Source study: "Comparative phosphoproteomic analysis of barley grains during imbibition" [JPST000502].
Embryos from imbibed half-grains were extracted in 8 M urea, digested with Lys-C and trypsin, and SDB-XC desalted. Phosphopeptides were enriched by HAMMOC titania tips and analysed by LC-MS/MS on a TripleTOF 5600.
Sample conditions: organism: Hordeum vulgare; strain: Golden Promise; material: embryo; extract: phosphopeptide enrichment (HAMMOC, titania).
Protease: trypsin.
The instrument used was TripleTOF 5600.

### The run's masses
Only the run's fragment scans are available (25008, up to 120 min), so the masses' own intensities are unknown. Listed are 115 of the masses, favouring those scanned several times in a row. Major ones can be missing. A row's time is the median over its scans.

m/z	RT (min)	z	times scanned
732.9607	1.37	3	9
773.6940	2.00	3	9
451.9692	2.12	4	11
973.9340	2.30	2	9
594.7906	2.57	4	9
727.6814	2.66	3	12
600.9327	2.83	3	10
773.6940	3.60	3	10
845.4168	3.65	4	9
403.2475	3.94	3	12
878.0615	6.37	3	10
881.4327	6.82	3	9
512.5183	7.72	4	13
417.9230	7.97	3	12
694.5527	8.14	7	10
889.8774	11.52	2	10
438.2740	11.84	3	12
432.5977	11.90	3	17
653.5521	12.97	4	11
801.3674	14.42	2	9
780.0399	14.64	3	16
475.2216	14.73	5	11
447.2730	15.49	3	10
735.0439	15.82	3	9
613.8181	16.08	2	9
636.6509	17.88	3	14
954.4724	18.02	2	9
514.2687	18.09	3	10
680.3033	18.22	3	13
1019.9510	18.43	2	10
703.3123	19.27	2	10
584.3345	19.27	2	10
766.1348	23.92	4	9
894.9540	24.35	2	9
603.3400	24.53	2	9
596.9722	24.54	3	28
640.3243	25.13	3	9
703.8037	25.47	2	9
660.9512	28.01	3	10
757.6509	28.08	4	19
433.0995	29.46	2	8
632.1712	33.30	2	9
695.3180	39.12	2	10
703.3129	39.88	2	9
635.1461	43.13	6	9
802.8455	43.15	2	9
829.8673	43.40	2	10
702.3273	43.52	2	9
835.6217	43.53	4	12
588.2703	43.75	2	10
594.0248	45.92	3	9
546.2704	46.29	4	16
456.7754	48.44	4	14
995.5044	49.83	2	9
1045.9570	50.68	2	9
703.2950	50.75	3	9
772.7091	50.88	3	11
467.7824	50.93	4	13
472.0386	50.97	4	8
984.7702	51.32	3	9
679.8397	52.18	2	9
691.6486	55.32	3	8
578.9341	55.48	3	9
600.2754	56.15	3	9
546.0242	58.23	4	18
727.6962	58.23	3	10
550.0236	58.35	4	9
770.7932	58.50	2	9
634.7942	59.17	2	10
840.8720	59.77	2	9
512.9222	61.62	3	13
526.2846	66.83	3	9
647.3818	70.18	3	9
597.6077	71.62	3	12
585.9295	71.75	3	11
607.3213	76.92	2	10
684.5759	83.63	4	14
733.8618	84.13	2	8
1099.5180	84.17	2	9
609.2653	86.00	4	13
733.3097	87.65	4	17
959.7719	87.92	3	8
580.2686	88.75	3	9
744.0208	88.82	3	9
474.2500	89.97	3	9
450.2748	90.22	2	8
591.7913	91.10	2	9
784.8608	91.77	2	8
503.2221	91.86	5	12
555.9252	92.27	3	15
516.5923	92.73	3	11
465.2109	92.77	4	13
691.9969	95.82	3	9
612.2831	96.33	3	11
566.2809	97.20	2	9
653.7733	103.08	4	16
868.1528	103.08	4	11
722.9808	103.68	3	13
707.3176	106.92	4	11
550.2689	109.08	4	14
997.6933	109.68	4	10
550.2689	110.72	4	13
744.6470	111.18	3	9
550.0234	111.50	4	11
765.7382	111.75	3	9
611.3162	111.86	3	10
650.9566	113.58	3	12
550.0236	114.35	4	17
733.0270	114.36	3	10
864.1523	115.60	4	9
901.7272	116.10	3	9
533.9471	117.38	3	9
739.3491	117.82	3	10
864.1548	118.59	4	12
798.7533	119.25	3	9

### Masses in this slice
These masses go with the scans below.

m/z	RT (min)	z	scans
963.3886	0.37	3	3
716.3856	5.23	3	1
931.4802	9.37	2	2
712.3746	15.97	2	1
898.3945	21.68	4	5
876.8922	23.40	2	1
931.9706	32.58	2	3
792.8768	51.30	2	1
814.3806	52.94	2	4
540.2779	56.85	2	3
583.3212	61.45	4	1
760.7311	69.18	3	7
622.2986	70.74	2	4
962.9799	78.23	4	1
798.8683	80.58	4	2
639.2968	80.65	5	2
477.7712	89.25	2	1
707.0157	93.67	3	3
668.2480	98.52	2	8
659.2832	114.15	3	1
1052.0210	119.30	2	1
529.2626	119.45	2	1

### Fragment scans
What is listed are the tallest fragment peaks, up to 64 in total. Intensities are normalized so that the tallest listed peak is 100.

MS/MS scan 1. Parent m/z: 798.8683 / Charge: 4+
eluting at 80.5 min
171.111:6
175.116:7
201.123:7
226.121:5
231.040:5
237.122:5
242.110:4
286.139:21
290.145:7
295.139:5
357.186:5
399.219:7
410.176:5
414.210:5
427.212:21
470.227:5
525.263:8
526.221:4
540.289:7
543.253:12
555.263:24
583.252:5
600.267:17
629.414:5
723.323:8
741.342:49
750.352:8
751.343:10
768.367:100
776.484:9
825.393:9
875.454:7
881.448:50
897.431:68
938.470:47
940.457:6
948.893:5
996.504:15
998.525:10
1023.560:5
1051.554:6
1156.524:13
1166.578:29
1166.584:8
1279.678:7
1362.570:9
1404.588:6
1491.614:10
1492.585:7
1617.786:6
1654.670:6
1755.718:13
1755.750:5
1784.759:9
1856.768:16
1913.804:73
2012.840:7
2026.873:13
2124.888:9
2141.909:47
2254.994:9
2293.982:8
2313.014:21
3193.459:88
Annotation: 175.116 [y1+ +R] | 290.145 [y2+ +D] | 427.212 [y3+ +H] | 555.263 [y4+ +Q] | 741.342 [y5+ +W] | 897.431 [y7+ +GV] | 996.504 [y8+ +V] | 1404.588 [y9+ +C[Glutathione]] | 1491.614 [y10+ +S] | 1654.670 [y11+ +Y] | 1755.718 [y12+ +T] | 1856.768 [y13+ +T] | 1913.804 [y14+ +G] | 2026.873 [y15+ +L] | 2141.909 [y16+ +D] | 2254.994 [y17+ +I] | 1156.524 [y18++ +G] | 357.186 [b4+] | 414.210 [b5+ +G] | 543.253 [b6+ +E] | 600.267 [b7+ +G] | 768.367 [b9+ +PA] | 881.448 [b10+ +I] | 938.470 [b11+ +G] | 1051.554 [b12+ +I] | 1166.578 [b13+ +D] | 1279.678 [b14+ +L] | 410.176 [y3-NH3+] | 723.323 [y5-H2O+] | 948.893 [y14-NH3++] | 2124.888 [y16-NH3+] | 2293.982 [y18-H2O+] | 526.221 [b6-NH3+] | 583.252 [b7-NH3+] | 750.352 [b9-H2O+] | 751.343 [b9-NH3+] | 1023.560 [a12+] | 286.139 [int(GID)]
Assignment: GGNKGEGPAIGIDLGTTYSC[Glutathione]VGVWQHDR (confidence 0.90)

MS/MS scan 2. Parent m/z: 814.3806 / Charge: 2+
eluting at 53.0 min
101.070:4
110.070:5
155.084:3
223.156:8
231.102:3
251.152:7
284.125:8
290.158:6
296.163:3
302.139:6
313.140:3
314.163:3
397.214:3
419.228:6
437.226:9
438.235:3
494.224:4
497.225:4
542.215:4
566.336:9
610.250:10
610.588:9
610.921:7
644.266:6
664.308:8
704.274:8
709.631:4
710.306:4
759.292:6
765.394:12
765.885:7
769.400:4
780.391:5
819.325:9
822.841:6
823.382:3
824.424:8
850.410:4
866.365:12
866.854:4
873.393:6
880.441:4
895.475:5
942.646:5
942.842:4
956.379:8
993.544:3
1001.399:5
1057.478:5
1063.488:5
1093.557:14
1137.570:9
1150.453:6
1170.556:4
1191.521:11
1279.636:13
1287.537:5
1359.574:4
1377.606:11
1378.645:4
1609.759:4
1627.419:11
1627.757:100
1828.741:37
Annotation: 664.308 [y6+] | 866.365 [y8+ +SD] | 1191.521 [y11+ +PLD] | 1377.606 [y12+ +W] | 251.152 [b2+ +HI] | 437.226 [b3+ +W] | 566.336 [y6-H3PO4+] | 1093.557 [y11-H3PO4+] | 1279.636 [y12-H3PO4+] | 1359.574 [y12-H2O+] | 223.156 [a2+] | 765.394 [precursor-H3PO4++] | 1627.757 [precursor+] | 110.070 [immonium H]
Assignment: HIWPLDSDGPVS[Phospho]PK (confidence 0.45)

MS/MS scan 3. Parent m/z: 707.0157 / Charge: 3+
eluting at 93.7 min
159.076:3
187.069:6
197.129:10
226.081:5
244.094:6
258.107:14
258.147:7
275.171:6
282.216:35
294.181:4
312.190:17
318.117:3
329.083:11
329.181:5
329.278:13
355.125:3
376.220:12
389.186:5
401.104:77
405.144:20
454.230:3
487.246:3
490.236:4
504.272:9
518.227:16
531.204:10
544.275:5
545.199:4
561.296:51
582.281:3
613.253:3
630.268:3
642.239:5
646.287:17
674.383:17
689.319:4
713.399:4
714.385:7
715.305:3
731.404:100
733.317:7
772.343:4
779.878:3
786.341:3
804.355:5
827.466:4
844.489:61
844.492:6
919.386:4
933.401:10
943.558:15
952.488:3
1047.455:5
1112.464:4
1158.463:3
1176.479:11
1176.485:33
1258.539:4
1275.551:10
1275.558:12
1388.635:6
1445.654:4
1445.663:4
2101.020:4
Annotation: 275.171 [y2+ +QK] | 376.220 [y3+ +T] | 504.272 [y4+ +Q] | 561.296 [y5+ +G] | 674.383 [y6+ +L] | 731.404 [y7+ +G] | 844.489 [y8+ +L] | 943.558 [y9+ +V] | 187.069 [b2+ +DA] | 258.107 [b3+ +A] | 405.144 [b4+ +M[Oxidation]] | 518.227 [b5+ +L] | 646.287 [b6+ +Q] | 733.317 [b7+ +S] | 804.355 [b8+ +A] | 933.401 [b9+ +E] | 1176.485 [b11+ +NE] | 1275.551 [b12+ +V] | 1388.635 [b13+ +L] | 1445.654 [b14+ +G] | 258.147 [y2-NH3+] | 487.246 [y4-NH3+] | 544.275 [y5-NH3+] | 329.181 [y6-NH3++] | 713.399 [y7-H2O+] | 714.385 [y7-NH3+] | 827.466 [y8-NH3+] | 454.230 [b5-CH4SO+] | 715.305 [b7-H2O+] | 786.341 [b8-H2O+] | 1158.463 [b11-H2O+] | 159.076 [a2+] | 490.236 [a5+] | 226.081 [int(EN-H2O)] | 244.094 [int(EN)] | 389.186 [int(M[Oxidation]LQ)]
Assignment: DAAM[Oxidation]LQSAENEVLGLGQTQK (confidence 0.99)

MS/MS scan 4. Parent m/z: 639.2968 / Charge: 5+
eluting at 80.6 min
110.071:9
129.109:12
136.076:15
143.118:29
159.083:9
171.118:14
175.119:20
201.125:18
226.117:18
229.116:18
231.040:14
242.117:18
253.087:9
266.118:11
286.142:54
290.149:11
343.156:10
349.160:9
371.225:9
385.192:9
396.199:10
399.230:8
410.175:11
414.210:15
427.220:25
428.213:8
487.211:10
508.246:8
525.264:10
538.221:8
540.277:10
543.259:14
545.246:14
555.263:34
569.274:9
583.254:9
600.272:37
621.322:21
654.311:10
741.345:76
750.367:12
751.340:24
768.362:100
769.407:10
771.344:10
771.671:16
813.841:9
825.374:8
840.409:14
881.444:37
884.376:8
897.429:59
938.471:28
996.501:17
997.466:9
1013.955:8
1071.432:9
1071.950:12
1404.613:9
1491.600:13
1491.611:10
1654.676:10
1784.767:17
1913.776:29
The same neutral mass as scan 1, at another charge and at about the same time. Recurring here: scan 1's y2+, y4+, y5+, y7+, y8+, y10+, y11+ and y14+.
Annotation: 175.119 [y1+ +R] | 290.149 [y2+ +D] | 555.263 [y4+ +QH] | 741.345 [y5+ +W] | 840.409 [y6+ +V] | 897.429 [y7+ +G] | 996.501 [y8+ +V] | 1491.611 [y10+ +SC[Glutathione]] | 1654.676 [y11+ +Y] | 1913.776 [y14+ +GTT] | 1013.955 [y15++ +L] | 771.344 [y18+++ +GID] | 414.210 [b5+] | 543.259 [b6+ +E] | 600.272 [b7+ +G] | 349.160 [b8++ +P] | 768.362 [b9+ +A] | 881.444 [b10+ +I] | 938.471 [b11+ +G] | 410.175 [y3-NH3+] | 396.199 [b5-H2O+] | 583.254 [b7-NH3+] | 750.367 [b9-H2O+] | 751.340 [b9-NH3+] | 226.117 [int(GPA)] | 286.142 [int(GID)] | 110.071 [immonium H] | 136.076 [immonium Y]
Assignment: GGNKGEGPAIGIDLGTTYSC[Glutathione]VGVWQHDR (confidence 0.90)

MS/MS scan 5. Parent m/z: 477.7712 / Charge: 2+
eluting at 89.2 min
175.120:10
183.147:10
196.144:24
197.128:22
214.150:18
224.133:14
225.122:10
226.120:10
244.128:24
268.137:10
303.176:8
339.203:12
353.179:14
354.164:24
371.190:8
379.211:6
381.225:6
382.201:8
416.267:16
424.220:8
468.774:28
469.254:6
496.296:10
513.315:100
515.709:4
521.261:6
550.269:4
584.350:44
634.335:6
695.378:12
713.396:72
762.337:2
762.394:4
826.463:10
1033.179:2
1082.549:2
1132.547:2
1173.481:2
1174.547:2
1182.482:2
Annotation: 175.120 [y1+ +R] | 303.176 [y2+ +Q] | 416.267 [y3+ +L] | 513.315 [y4+ +P] | 584.350 [y5+ +A] | 713.396 [y6+ +E] | 826.463 [y7+ +L] | 371.190 [b3+ +QLE] | 496.296 [y4-NH3+] | 695.378 [y6-H2O+] | 225.122 [b2-NH3+] | 353.179 [b3-H2O+] | 354.164 [b3-NH3+] | 424.220 [b4-H2O+] | 468.774 [precursor-H2O++] | 469.254 [precursor-NH3++] | 339.203 [int(PLQ)]
Assignment: QLEAPLQR (confidence 0.99)

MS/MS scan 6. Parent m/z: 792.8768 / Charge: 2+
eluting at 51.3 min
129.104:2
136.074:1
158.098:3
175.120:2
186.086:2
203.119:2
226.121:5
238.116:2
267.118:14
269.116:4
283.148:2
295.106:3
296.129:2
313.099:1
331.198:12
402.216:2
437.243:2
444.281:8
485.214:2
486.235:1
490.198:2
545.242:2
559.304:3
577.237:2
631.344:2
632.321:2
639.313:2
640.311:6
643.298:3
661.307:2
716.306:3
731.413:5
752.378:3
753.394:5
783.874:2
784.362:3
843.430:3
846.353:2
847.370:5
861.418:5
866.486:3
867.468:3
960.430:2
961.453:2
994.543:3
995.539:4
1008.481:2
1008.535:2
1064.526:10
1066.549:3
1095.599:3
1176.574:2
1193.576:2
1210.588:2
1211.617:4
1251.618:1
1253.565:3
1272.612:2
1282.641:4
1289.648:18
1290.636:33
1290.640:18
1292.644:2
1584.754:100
Annotation: 331.198 [y3+ +PSK] | 444.281 [y4+ +L] | 559.304 [y5+ +D] | 1064.526 [y10+] | 1289.648 [y12+ +PQ] | 295.106 [b2+ +M[Oxidation]F] | 577.237 [b5+ +PQG] | 1253.565 [b11+] | 129.104 [y1-H2O+] | 1272.612 [y12-NH3+] | 267.118 [a2+] | 783.874 [precursor-NH3++] | 1290.640 [y12+ 13C]
Assignment: M[Oxidation]FPQGFETADLPSK via the M+1 peak (confidence 0.75)

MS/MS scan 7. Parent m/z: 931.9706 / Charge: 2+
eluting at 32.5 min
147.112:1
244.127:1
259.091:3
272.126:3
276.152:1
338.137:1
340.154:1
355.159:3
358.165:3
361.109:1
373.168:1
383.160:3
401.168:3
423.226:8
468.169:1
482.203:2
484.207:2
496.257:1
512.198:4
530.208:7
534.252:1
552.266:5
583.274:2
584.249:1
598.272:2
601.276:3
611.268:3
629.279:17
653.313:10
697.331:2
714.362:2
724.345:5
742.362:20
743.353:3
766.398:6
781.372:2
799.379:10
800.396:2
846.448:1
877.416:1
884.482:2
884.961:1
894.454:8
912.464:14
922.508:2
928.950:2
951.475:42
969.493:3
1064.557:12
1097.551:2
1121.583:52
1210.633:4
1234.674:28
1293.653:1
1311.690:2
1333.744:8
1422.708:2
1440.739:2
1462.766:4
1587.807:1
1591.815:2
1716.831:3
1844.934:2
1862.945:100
Annotation: 147.112 [y1+ +K] | 276.152 [y2+ +E] | 423.226 [y3+ +F] | 552.266 [y4+ +E] | 653.313 [y5+ +T] | 766.398 [y6+ +L] | 894.454 [y7+ +Q] | 951.475 [y8+ +G] | 1064.557 [y9+ +L] | 1121.583 [y10+ +G] | 1234.674 [y11+ +L] | 1333.744 [y12+ +V] | 1462.766 [y13+ +E] | 1591.815 [y14+ +E] | 272.126 [b3+ +N[Deamidated]GV] | 401.168 [b4+ +E] | 530.208 [b5+ +E] | 629.279 [b6+ +V] | 742.362 [b7+ +L] | 799.379 [b8+ +G] | 912.464 [b9+ +L] | 969.493 [b10+ +G] | 1097.551 [b11+ +Q] | 1210.633 [b12+ +L] | 1311.690 [b13+ +T] | 1440.739 [b14+ +E] | 1587.807 [b15+ +F] | 1716.831 [b16+ +E] | 534.252 [y4-H2O+] | 877.416 [y7-NH3+] | 383.160 [b4-H2O+] | 512.198 [b5-H2O+] | 611.268 [b6-H2O+] | 724.345 [b7-H2O+] | 781.372 [b8-H2O+] | 1293.653 [b13-H2O+] | 1422.708 [b14-H2O+] | 244.127 [a3+] | 373.168 [a4+] | 714.362 [a7+] | 1862.945 [precursor+] | 259.091 [int(EE)]
Assignment: N[Deamidated]GVEEVLGLGQLTEFEK (confidence 0.99)

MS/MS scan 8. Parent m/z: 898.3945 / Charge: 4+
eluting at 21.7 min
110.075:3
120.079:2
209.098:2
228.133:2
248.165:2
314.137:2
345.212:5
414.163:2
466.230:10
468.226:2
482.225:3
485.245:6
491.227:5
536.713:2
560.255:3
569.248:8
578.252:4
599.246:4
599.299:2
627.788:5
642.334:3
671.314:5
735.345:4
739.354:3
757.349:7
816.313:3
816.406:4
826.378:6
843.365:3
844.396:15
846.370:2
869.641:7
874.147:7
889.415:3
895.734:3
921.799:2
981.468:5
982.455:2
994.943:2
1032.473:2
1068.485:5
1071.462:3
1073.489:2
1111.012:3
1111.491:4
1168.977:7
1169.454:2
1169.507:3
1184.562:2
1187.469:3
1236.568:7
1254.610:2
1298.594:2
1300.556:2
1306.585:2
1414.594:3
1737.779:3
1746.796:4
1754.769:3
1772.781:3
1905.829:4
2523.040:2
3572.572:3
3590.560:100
Annotation: 248.165 [y2+ +TK] | 345.212 [y3+ +P] | 599.246 [y5+ +SS[Phospho]] | 536.713 [y9++] | 1187.469 [y10+ +D] | 1300.556 [y11+ +L] | 1414.594 [y12+ +N] | 1905.829 [y17+] | 1168.977 [y22++] | 2523.040 [y24+ +SV] | 485.245 [b5+] | 599.299 [b6+ +N] | 757.349 [b8+ +AS] | 844.396 [b9+ +S] | 981.468 [b10+ +H] | 491.227 [b10++] | 1068.485 [b11+ +S] | 578.252 [b12++ +S] | 627.788 [b13++ +V] | 671.314 [b14++ +S] | 735.345 [b16++ +GA] | 843.365 [b18++ +TD] | 1772.781 [b19+ +S] | 1032.473 [b22++ +FSG] | 1169.454 [y10-H2O+] | 468.226 [b5-NH3+] | 739.354 [b8-H2O+] | 826.378 [b9-H2O+] | 482.225 [b10-H2O++] | 569.248 [b12-H2O++] | 1236.568 [b13-H2O+] | 1754.769 [b19-H2O+] | 994.943 [b21-H2O++] | 3590.560 [precursor+] | 228.133 [int(LN)] | 120.079 [immonium F]
Assignment: RGGVDNASSHSSVSGATDSFSGLNLDKDDDSS[Phospho]PTK (confidence 0.75) / RGGVDNASSHSSVSGATDSFSGLNLDKDDDS[Phospho]SPTK (confidence 0.20)
Localization is not certain.

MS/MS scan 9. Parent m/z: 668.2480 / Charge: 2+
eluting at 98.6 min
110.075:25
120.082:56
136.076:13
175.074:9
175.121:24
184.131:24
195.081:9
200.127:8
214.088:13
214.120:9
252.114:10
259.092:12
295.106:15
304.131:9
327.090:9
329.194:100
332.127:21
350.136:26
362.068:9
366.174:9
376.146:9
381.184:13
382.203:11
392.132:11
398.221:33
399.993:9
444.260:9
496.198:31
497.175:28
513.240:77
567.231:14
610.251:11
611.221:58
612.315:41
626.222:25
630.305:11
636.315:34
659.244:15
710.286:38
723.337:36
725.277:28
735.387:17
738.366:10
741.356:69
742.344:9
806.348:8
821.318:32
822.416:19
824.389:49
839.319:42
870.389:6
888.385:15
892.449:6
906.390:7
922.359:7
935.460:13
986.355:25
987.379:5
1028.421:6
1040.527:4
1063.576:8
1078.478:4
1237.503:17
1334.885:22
Annotation: 175.121 [y1+ +R] | 329.194 [y3+ +PG] | 496.198 [y4+ +S[Phospho]] | 611.221 [y5+ +D] | 710.286 [y6+ +V] | 839.319 [y7+ +E] | 986.355 [y8+ +M[Oxidation]] | 567.231 [y9++ +F] | 350.136 [b3+ +DSF] | 497.175 [b4+ +M[Oxidation]] | 626.222 [b5+ +E] | 725.277 [b6+ +V] | 398.221 [y4-H3PO4+] | 513.240 [y5-H3PO4+] | 612.315 [y6-H3PO4+] | 741.356 [y7-H3PO4+] | 821.318 [y7-H2O+] | 888.385 [y8-H3PO4+] | 332.127 [b3-H2O+] | 175.074 [a2+] | 659.244 [precursor-H2O++] | 120.082 [immonium F]
Assignment: DSFM[Oxidation]EVDS[Phospho]PGR (confidence 0.99)

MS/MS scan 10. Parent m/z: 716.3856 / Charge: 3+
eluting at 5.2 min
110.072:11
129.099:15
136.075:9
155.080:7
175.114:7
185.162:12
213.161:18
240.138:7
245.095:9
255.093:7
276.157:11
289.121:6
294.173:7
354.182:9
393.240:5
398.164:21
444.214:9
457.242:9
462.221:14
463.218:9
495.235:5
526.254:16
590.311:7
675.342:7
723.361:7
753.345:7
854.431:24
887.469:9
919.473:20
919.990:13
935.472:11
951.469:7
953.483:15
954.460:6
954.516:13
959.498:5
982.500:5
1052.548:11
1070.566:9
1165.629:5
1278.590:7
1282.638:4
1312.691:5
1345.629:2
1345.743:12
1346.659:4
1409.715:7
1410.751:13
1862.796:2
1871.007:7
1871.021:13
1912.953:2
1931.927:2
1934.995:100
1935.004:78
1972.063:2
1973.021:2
Annotation: 276.157 [y2+ +EK] | 462.221 [y4+ +GE] | 590.311 [y5+ +K] | 854.431 [y7+ +TY] | 953.483 [y8+ +V] | 1052.548 [y9+ +V] | 1165.629 [y10+ +I] | 1312.691 [y11+ +M[Oxidation]] | 1409.715 [y12+ +P] | 919.473 [y17++] | 1934.995 [y18+ +P] | 213.161 [b2+ +VI] | 982.500 [b10+] | 444.214 [y4-H2O+] | 935.472 [y8-H2O+] | 1345.743 [y12-CH4SO+] | 887.469 [y17-CH4SO++] | 959.498 [y18-NH3++] | 185.162 [a2+] | 245.095 [int(PM[Oxidation])] | 398.164 [int(PGAGD)] | 136.075 [immonium Y]
Assignment: VIPGAGDKPM[Oxidation]IVVTYKGEEK (confidence 0.99)

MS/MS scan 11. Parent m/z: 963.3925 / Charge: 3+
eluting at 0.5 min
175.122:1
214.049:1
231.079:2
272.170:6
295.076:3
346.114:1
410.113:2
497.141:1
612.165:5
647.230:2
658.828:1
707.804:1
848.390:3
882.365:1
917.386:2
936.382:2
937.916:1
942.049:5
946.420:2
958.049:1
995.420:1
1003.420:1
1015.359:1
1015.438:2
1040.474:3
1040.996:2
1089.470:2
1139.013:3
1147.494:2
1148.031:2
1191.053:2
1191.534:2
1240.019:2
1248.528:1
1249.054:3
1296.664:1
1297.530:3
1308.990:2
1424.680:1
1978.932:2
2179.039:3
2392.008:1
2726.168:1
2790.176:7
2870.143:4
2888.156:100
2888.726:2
Annotation: 175.122 [y1+ +R] | 272.170 [y2+ +P] | 848.390 [y7+] | 707.804 [y11++] | 995.420 [y17++] | 1089.470 [y19++ +TS] | 1139.013 [y20++ +V] | 2392.008 [y21+ +D] | 1240.019 [y22++ +S] | 1297.530 [y23++ +D] | 295.076 [b2+ +M[Oxidation]M[Oxidation]] | 497.141 [b4+ +DS] | 612.165 [b5+ +D] | 1308.990 [b23++] | 658.828 [y11-H3PO4++] | 946.420 [y17-H3PO4++] | 1978.932 [y18-H3PO4+] | 1040.474 [y19-H3PO4++] | 2179.039 [y20-H3PO4+] | 1191.053 [y22-H3PO4++] | 1248.528 [y23-H3PO4++] | 231.079 [b2-CH4SO+] | 647.230 [b6-CH4SO+] | 942.049 [precursor-CH4SO+++]
Assignment: M[Oxidation]M[Oxidation]DSDVTSGQGAFDRKDS[Phospho]FGNEEPR (confidence 0.90)

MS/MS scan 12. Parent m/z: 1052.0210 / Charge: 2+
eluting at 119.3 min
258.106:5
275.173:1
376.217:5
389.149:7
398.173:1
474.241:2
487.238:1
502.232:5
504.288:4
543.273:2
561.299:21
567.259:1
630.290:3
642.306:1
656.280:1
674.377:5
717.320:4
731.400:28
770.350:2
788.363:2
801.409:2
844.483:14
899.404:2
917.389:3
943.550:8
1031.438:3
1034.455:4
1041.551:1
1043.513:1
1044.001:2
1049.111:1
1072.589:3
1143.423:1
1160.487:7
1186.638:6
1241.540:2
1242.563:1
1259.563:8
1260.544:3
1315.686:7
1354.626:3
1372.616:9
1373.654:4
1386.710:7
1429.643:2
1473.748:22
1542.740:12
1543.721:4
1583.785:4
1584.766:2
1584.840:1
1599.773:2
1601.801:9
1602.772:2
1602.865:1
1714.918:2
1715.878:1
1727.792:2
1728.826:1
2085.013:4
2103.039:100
Relative to scan 3, this peptide measures about 16.00 Da lighter. Recurring here: that scan's b3+, y2+, y3+, y5+, y6+, y7+, y8+ and y9+. Shifted by that mass: scan 3's b4+ to 389.149, b5+ to 502.232, b6+ to 630.290, b7+ to 717.320, b8+ to 788.363.
Annotation: 275.173 [y2+ +QK] | 376.217 [y3+ +T] | 561.299 [y5+ +GQ] | 674.377 [y6+ +L] | 731.400 [y7+ +G] | 844.483 [y8+ +L] | 943.550 [y9+ +V] | 1072.589 [y10+ +E] | 1186.638 [y11+ +N] | 1315.686 [y12+ +E] | 1386.710 [y13+ +A] | 1473.748 [y14+ +S] | 1601.801 [y15+ +Q] | 801.409 [y15++] | 1714.918 [y16+ +L] | 258.106 [b3+ +DAA] | 389.149 [b4+ +M] | 502.232 [b5+ +L] | 630.290 [b6+ +Q] | 717.320 [b7+ +S] | 788.363 [b8+ +A] | 917.389 [b9+ +E] | 1031.438 [b10+ +N] | 1160.487 [b11+ +E] | 1259.563 [b12+ +V] | 1372.616 [b13+ +L] | 1429.643 [b14+ +G] | 1542.740 [b15+ +L] | 1599.773 [b16+ +G] | 1583.785 [y15-H2O+] | 1584.766 [y15-NH3+] | 770.350 [b8-H2O+] | 899.404 [b9-H2O+] | 1241.540 [b12-H2O+] | 1354.626 [b13-H2O+] | 1043.513 [precursor-NH3++] | 2103.039 [precursor+]
Assignment: DAAMLQSAENEVLGLGQTQK (confidence 0.99)

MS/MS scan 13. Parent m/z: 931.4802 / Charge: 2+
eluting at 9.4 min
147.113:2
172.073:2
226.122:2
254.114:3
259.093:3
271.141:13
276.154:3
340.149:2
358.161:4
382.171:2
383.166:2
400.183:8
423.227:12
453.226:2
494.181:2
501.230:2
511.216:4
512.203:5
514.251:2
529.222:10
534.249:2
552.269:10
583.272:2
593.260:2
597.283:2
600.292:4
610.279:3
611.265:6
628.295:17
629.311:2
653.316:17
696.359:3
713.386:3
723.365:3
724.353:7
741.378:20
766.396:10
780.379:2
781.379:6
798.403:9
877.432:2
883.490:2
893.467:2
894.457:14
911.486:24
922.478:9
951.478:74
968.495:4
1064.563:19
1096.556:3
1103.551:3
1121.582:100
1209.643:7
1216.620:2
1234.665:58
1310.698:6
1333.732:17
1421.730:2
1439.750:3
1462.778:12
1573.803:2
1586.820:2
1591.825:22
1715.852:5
Against scan 7, this peptide measures about 0.98 Da lighter. Recurring here: that scan's y7+, y8+, y9+, y10+, y11+, y12+, y13+ and y14+. Shifted by that mass: scan 7's b3+ to 271.141, b4+ to 400.183, b5+ to 529.222, b6+ to 628.295, b7+ to 741.378.
Annotation: 147.113 [y1+ +K] | 276.154 [y2+ +E] | 423.227 [y3+ +F] | 552.269 [y4+ +E] | 653.316 [y5+ +T] | 766.396 [y6+ +L] | 894.457 [y7+ +Q] | 951.478 [y8+ +G] | 1064.563 [y9+ +L] | 1121.582 [y10+ +G] | 1234.665 [y11+ +L] | 1333.732 [y12+ +V] | 1462.778 [y13+ +E] | 1591.825 [y14+ +E] | 172.073 [b2+ +NG] | 271.141 [b3+ +V] | 400.183 [b4+ +E] | 529.222 [b5+ +E] | 628.295 [b6+ +V] | 741.378 [b7+ +L] | 798.403 [b8+ +G] | 911.486 [b9+ +L] | 968.495 [b10+ +G] | 1096.556 [b11+ +Q] | 1209.643 [b12+ +L] | 1310.698 [b13+ +T] | 1439.750 [b14+ +E] | 1586.820 [b15+ +F] | 1715.852 [b16+ +E] | 534.249 [y4-H2O+] | 877.432 [y7-NH3+] | 1103.551 [y10-H2O+] | 1573.803 [y14-H2O+] | 254.114 [b3-NH3+] | 382.171 [b4-H2O+] | 511.216 [b5-H2O+] | 512.203 [b5-NH3+] | 610.279 [b6-H2O+] | 611.265 [b6-NH3+] | 723.365 [b7-H2O+] | 724.353 [b7-NH3+] | 780.379 [b8-H2O+] | 781.379 [b8-NH3+] | 893.467 [b9-H2O+] | 1421.730 [b14-H2O+] | 501.230 [a5+] | 713.386 [a7+] | 883.490 [a9+] | 922.478 [precursor-H2O++] | 259.093 [int(EE)] | 340.149 [int(VEE-H2O)] | 358.161 [int(VEE)]
Assignment: NGVEEVLGLGQLTEFEK (confidence 0.99)

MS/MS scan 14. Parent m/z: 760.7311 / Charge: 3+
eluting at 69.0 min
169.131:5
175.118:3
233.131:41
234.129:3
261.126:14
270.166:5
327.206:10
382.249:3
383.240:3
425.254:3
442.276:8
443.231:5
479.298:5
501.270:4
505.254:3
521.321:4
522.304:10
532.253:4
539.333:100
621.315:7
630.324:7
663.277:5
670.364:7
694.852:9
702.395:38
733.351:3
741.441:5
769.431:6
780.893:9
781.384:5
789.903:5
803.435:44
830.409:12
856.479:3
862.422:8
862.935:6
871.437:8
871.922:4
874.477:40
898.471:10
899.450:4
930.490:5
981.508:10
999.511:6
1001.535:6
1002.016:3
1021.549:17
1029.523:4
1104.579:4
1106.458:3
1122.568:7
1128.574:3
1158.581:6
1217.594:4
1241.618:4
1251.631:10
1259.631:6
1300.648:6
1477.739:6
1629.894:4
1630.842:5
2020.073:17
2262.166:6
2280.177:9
Annotation: 175.118 [y1+ +R] | 442.276 [y4+ +PLG] | 539.333 [y5+ +P] | 270.166 [y5++] | 702.395 [y6+ +Y] | 803.435 [y7+ +T] | 874.477 [y8+ +A] | 1021.549 [y9+ +F] | 1251.631 [y11+ +ET] | 2020.073 [y18+] | 261.126 [b2+ +M[Oxidation]I] | 930.490 [b8+] | 1158.581 [b10+ +VE] | 1259.631 [b11+ +T] | 630.324 [b11++] | 1477.739 [b13+ +FA] | 789.903 [b14++ +T] | 871.437 [b15++ +Y] | 425.254 [y4-NH3+] | 522.304 [y5-NH3+] | 856.479 [y8-H2O+] | 1104.579 [y10-H2O+] | 1001.535 [y18-H2O++] | 1002.016 [y18-NH3++] | 1241.618 [b11-H2O+] | 621.315 [b11-H2O++] | 694.852 [b12-H2O++] | 780.893 [b14-H2O++] | 781.384 [b14-NH3++] | 862.422 [b15-H2O++] | 233.131 [a2+] | 2280.177 [precursor+] | 443.231 [int(PM[Oxidation]VV)]
Assignment: M[Oxidation]IPTKPM[Oxidation]VVETFATYPPLGR (confidence 0.99)

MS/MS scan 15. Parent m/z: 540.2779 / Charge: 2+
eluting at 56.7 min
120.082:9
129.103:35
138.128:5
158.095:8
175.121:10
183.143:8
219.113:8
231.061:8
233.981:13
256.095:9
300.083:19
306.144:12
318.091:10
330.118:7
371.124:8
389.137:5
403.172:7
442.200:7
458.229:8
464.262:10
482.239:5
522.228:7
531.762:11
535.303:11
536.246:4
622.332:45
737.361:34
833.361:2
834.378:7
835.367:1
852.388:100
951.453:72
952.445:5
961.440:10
Annotation: 175.121 [y1+ +R] | 464.262 [y4+ +FAA] | 535.303 [y5+ +A] | 622.332 [y6+ +S] | 737.361 [y7+ +D] | 852.388 [y8+ +D] | 951.453 [y9+ +V] | 458.229 [b4+] | 158.095 [y1-NH3+] | 834.378 [y8-H2O+] | 835.367 [y8-NH3+] | 531.762 [precursor-NH3++] | 219.113 [int(AF)] | 231.061 [int(DD)] | 306.144 [int(SAF)] | 120.082 [immonium F]
Assignment: KVDDSAFAAR (confidence 0.99)

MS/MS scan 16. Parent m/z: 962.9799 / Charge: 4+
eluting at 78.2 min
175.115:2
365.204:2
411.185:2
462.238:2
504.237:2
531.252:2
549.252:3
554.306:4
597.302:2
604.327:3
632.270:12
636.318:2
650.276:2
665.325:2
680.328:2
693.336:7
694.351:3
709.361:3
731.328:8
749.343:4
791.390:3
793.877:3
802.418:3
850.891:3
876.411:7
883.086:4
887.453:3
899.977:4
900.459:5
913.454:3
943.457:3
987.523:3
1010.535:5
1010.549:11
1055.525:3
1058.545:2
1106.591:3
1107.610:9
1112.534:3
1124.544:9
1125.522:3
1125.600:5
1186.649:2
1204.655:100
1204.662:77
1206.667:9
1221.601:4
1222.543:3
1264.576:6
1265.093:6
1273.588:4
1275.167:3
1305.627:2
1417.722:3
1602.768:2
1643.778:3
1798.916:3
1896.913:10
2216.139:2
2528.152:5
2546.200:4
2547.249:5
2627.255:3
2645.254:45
Annotation: 1010.549 [y9+] | 1107.610 [y10+ +P] | 554.306 [y10++] | 1204.655 [y11+ +P] | 462.238 [b4+] | 636.318 [b6+ +SS] | 693.336 [b7+ +G] | 887.453 [b9+ +PP] | 1055.525 [b11+ +PA] | 1222.543 [b12+ +S[Phospho]] | 793.877 [b16++] | 1643.778 [b17+ +G] | 850.891 [b18++ +G] | 1896.913 [b20+ +PV] | 2546.200 [b26+] | 1273.588 [b26++] | 2645.254 [b27+ +V] | 1186.649 [y11-H2O+] | 1124.544 [b12-H3PO4+] | 1221.601 [b13-H3PO4+] | 1417.722 [b15-H3PO4+] | 709.361 [b15-H3PO4++] | 749.343 [b15-H2O++] | 1798.916 [b20-H3PO4+] | 899.977 [b20-H3PO4++] | 2528.152 [b26-H2O+] | 1264.576 [b26-H2O++] | 1265.093 [b26-NH3++] | 2547.249 [b27-H3PO4+] | 2627.255 [b27-H2O+] | 680.328 [int(PPDEIQ)]
Assignment: RTGFSSGPPPAS[Phospho]PPVAGGPVPSSYNTVPPPPDEIQLAK (confidence 0.90)

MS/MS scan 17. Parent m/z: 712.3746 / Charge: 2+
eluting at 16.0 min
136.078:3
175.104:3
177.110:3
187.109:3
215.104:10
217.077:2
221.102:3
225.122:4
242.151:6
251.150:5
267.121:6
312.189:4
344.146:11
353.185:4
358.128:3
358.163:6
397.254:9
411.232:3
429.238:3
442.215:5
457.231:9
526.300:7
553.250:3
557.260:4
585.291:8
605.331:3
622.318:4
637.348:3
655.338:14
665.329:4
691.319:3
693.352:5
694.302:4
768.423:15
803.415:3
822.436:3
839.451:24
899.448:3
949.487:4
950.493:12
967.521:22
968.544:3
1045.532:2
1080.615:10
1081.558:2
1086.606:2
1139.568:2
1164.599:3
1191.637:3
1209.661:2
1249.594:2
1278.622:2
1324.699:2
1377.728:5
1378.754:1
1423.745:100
Annotation: 397.254 [y3+ +HLK] | 526.300 [y4+ +E] | 655.338 [y5+ +E] | 768.423 [y6+ +L] | 839.451 [y7+ +A] | 967.521 [y8+ +Q] | 1080.615 [y9+ +L] | 1209.661 [y10+ +E] | 605.331 [y10++] | 1324.699 [y11+ +D] | 215.104 [b2+ +VD] | 344.146 [b3+ +E] | 457.231 [b4+ +L] | 585.291 [b5+ +Q] | 822.436 [y7-NH3+] | 411.232 [y7-H2O++] | 950.493 [y8-NH3+] | 1191.637 [y10-H2O+] | 187.109 [a2+] | 429.238 [a4+] | 1423.745 [precursor+] | 242.151 [int(LQ)] | 251.150 [int(HL)] | 358.163 [int(DEL)]
Assignment: VDELQALEEHLK (confidence 0.99)

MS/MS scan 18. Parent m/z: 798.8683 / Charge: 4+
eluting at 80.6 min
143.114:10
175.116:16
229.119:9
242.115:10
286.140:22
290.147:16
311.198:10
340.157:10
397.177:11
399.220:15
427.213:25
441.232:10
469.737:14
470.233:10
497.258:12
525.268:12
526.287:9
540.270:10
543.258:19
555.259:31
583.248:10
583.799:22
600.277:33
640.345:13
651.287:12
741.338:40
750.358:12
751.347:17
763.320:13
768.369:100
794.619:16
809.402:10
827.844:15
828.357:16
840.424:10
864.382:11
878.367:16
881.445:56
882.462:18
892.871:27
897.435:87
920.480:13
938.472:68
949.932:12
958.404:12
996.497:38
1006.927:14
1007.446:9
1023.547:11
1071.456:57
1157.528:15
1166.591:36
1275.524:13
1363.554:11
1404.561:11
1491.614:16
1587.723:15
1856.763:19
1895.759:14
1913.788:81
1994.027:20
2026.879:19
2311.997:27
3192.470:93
The same precursor as scan 1 and at about the same time. Recurring here: that scan's y5+, y7+, y8+, y9+, y10+, y13+, y14+ and y15+.
Annotation: 175.116 [y1+ +R] | 290.147 [y2+ +D] | 555.259 [y4+ +QH] | 741.338 [y5+ +W] | 840.424 [y6+ +V] | 897.435 [y7+ +G] | 996.497 [y8+ +V] | 1404.561 [y9+ +C[Glutathione]] | 1491.614 [y10+ +S] | 827.844 [y11++ +Y] | 878.367 [y12++ +T] | 1856.763 [y13+ +T] | 1913.788 [y14+ +G] | 2026.879 [y15+ +L] | 1071.456 [y16++ +D] | 2311.997 [y18+ +GI] | 543.258 [b6+] | 600.277 [b7+ +G] | 768.369 [b9+ +PA] | 881.445 [b10+ +I] | 441.232 [b10++] | 938.472 [b11+ +G] | 469.737 [b11++] | 526.287 [b12++ +I] | 1166.591 [b13+ +D] | 583.799 [b13++] | 640.345 [b14++ +L] | 1895.759 [y14-H2O+] | 340.157 [b4-NH3+] | 397.177 [b5-NH3+] | 583.248 [b7-NH3+] | 750.358 [b9-H2O+] | 751.347 [b9-NH3+] | 794.619 [precursor-NH3++++] | 3192.470 [precursor+] | 229.119 [int(ID)] | 286.140 [int(GID)]
Assignment: GGNKGEGPAIGIDLGTTYSC[Glutathione]VGVWQHDR (confidence 0.90)

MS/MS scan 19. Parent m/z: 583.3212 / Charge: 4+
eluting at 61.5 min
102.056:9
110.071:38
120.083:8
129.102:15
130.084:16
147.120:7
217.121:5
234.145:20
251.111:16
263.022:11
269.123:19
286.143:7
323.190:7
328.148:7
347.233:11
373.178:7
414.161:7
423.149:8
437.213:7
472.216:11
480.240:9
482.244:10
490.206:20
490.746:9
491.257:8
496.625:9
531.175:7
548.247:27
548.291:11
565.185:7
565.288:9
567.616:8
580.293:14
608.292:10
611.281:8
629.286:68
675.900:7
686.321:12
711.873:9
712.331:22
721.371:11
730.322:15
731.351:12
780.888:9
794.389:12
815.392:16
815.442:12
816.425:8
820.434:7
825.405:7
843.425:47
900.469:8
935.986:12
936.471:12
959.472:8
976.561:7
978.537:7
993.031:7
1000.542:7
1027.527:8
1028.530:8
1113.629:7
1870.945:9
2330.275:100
Annotation: 234.145 [y2+ +SK] | 347.233 [y3+ +L] | 675.900 [y12++] | 496.625 [y13+++ +H] | 629.286 [b5+] | 843.425 [b7+ +TL] | 490.746 [b8++ +H] | 794.389 [b13++] | 567.616 [b14+++ +L] | 900.469 [b15++ +V] | 1870.945 [b16+ +A] | 935.986 [b16++] | 129.102 [y1-H2O+] | 130.084 [y1-NH3+] | 217.121 [y2-NH3+] | 269.123 [b2-NH3+] | 611.281 [b5-H2O+] | 712.331 [b6-H2O+] | 825.405 [b7-H2O+] | 102.056 [a1+] | 2330.275 [precursor+] | 110.071 [immonium H]
Assignment: ERVEDTLHAHRNELVALLSK (confidence 0.90)

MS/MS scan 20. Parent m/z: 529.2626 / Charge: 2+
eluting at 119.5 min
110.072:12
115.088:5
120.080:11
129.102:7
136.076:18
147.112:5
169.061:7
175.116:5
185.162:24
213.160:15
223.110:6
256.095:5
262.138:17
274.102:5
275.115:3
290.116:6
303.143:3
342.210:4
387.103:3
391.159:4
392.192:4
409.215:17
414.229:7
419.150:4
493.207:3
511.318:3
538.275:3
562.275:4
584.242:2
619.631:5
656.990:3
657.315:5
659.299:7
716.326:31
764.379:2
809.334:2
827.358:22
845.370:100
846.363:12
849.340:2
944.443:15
Annotation: 147.112 [y1+ +K] | 262.138 [y2+ +D] | 409.215 [y3+ +F] | 659.299 [y5+ +SY] | 716.326 [y6+ +G] | 845.370 [y7+ +E] | 944.443 [y8+ +V] | 213.160 [b2+ +LV] | 129.102 [y1-H2O+] | 827.358 [y7-H2O+] | 185.162 [a2+] | 256.095 [int(EGS-H2O)] | 274.102 [int(EGS)] | 120.080 [immonium F] | 136.076 [immonium Y]
Assignment: LVEGSYFDK (confidence 0.99)

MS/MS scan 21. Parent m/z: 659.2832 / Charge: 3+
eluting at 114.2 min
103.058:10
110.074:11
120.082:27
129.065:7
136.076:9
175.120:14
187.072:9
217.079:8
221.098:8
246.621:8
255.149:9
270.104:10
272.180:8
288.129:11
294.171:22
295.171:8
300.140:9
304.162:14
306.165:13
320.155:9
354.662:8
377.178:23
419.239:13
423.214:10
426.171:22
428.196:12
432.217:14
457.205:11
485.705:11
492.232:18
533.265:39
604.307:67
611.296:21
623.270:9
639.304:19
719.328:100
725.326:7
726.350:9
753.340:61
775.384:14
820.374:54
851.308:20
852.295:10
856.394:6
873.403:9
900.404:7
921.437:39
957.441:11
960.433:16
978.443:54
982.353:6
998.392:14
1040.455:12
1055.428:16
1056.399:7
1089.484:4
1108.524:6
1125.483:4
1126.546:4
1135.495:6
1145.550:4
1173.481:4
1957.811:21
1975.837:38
Annotation: 175.120 [y1+ +R] | 304.162 [y2+ +E] | 432.217 [y3+ +Q] | 533.265 [y4+ +T] | 604.307 [y5+ +A] | 719.328 [y6+ +D] | 820.374 [y7+ +T] | 921.437 [y8+ +T] | 978.443 [y9+ +G] | 294.171 [b2+ +RH] | 423.214 [b3+ +E] | 851.308 [b6+ +S[Phospho]FN] | 426.171 [b6++] | 998.392 [b7+ +F] | 1055.428 [b8+ +G] | 960.433 [y9-H2O+] | 492.232 [b4-H3PO4+] | 246.621 [b4-H3PO4++] | 639.304 [b5-H3PO4+] | 320.155 [b5-H3PO4++] | 753.340 [b6-H3PO4+] | 377.178 [b6-H3PO4++] | 900.404 [b7-H3PO4+] | 957.441 [b8-H3PO4+] | 1975.837 [precursor+] | 187.072 [int(DA)] | 110.074 [immonium H] | 120.082 [immonium F]
Assignment: RHES[Phospho]FNFGTTDATQER (confidence 0.99)

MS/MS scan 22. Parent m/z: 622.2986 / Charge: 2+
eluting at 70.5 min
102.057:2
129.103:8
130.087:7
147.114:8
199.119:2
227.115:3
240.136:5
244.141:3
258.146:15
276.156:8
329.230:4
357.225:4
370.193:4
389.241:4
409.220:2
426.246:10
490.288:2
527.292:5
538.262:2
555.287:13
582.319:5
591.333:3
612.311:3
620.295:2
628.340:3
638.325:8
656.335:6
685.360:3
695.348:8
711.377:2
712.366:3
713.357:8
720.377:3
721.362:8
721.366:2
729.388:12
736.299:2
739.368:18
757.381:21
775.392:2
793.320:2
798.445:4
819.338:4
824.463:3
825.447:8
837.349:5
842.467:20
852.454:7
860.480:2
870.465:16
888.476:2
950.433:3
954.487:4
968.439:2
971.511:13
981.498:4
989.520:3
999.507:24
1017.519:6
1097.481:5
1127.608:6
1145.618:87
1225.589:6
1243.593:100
Annotation: 147.114 [y1+ +K] | 276.156 [y2+ +E] | 389.241 [y3+ +L] | 490.288 [y4+ +T] | 591.333 [y5+ +T] | 720.377 [y6+ +E] | 244.141 [b2+ +RS] | 357.225 [b3+ +I] | 968.439 [b8+] | 1097.481 [b9+ +E] | 129.103 [y1-H2O+] | 130.087 [y1-NH3+] | 258.146 [y2-H2O+] | 989.520 [y9-H3PO4+] | 227.115 [b2-NH3+] | 426.246 [b4-H3PO4+] | 555.287 [b5-H3PO4+] | 656.335 [b6-H3PO4+] | 736.299 [b6-H2O+] | 757.381 [b7-H3PO4+] | 837.349 [b7-H2O+] | 870.465 [b8-H3PO4+] | 950.433 [b8-H2O+] | 999.507 [b9-H3PO4+] | 329.230 [a3+] | 1243.593 [precursor+]
Assignment: RSIS[Phospho]ETTLEK (confidence 0.99)

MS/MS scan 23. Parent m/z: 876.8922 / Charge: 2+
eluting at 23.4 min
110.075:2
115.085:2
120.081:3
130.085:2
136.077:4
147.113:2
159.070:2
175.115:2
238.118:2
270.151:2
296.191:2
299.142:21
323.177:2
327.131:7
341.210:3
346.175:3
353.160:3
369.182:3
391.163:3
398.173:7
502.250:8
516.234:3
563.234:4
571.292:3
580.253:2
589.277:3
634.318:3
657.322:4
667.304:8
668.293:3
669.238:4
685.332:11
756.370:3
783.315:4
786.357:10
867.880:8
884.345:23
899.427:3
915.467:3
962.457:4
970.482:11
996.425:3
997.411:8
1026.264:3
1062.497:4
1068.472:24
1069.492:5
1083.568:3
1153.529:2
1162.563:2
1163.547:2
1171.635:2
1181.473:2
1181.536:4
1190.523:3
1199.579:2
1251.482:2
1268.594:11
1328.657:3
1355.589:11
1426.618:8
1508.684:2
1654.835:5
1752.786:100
Annotation: 147.113 [y1+ +K] | 502.250 [y4+ +PEE] | 589.277 [y5+ +S] | 884.345 [y7+ +T[Phospho]N] | 997.411 [y8+ +L] | 1068.472 [y9+ +A] | 1181.536 [y10+ +I] | 1268.594 [y11+ +S] | 1355.589 [y12+ +S] | 1426.618 [y13+ +A] | 327.131 [b2+ +YY] | 398.173 [b3+ +A] | 685.332 [b6+ +SSI] | 756.370 [b7+ +A] | 130.085 [y1-NH3+] | 786.357 [y7-H3PO4+] | 970.482 [y9-H3PO4+] | 1083.568 [y10-H3PO4+] | 1163.547 [y10-H2O+] | 1328.657 [y13-H3PO4+] | 667.304 [b6-H2O+] | 1508.684 [b14-H3PO4+] | 299.142 [a2+] | 657.322 [a6+] | 867.880 [precursor-H2O++] | 1752.786 [precursor+] | 136.077 [immonium Y]
Assignment: YYASSIALT[Phospho]NSPEEK (confidence 0.75) / YYASSIALTNS[Phospho]PEEK (confidence 0.20)
Localization is not certain.

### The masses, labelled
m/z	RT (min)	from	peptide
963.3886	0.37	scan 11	M[Oxidation]M[Oxidation]DSDVTSGQGAFDRKDS[Phospho]FGNEEPR
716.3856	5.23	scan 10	VIPGAGDKPM[Oxidation]IVVTYKGEEK
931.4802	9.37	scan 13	NGVEEVLGLGQLTEFEK
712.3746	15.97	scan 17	VDELQALEEHLK
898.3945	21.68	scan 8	RGGVDNASSHSSVSGATDSFSGLNLDKDDDSS[Phospho]PTK (site uncertain)
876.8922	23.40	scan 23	YYASSIALT[Phospho]NSPEEK (site uncertain)
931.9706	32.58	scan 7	N[Deamidated]GVEEVLGLGQLTEFEK
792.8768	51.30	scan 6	M[Oxidation]FPQGFETADLPSK via the M+1 peak (uncertain)
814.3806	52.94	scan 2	HIWPLDSDGPVS[Phospho]PK (only a guess)
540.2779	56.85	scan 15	KVDDSAFAAR
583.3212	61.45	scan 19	ERVEDTLHAHRNELVALLSK
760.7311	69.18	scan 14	M[Oxidation]IPTKPM[Oxidation]VVETFATYPPLGR
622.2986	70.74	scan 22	RSIS[Phospho]ETTLEK
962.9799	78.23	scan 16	RTGFSSGPPPAS[Phospho]PPVAGGPVPSSYNTVPPPPDEIQLAK
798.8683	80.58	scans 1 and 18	GGNKGEGPAIGIDLGTTYSC[Glutathione]VGVWQHDR
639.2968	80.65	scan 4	GGNKGEGPAIGIDLGTTYSC[Glutathione]VGVWQHDR
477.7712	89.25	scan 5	QLEAPLQR
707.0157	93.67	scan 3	DAAM[Oxidation]LQSAENEVLGLGQTQK
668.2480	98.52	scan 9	DSFM[Oxidation]EVDS[Phospho]PGR
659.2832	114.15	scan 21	RHES[Phospho]FNFGTTDATQER
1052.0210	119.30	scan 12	DAAMLQSAENEVLGLGQTQK
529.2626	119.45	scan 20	LVEGSYFDK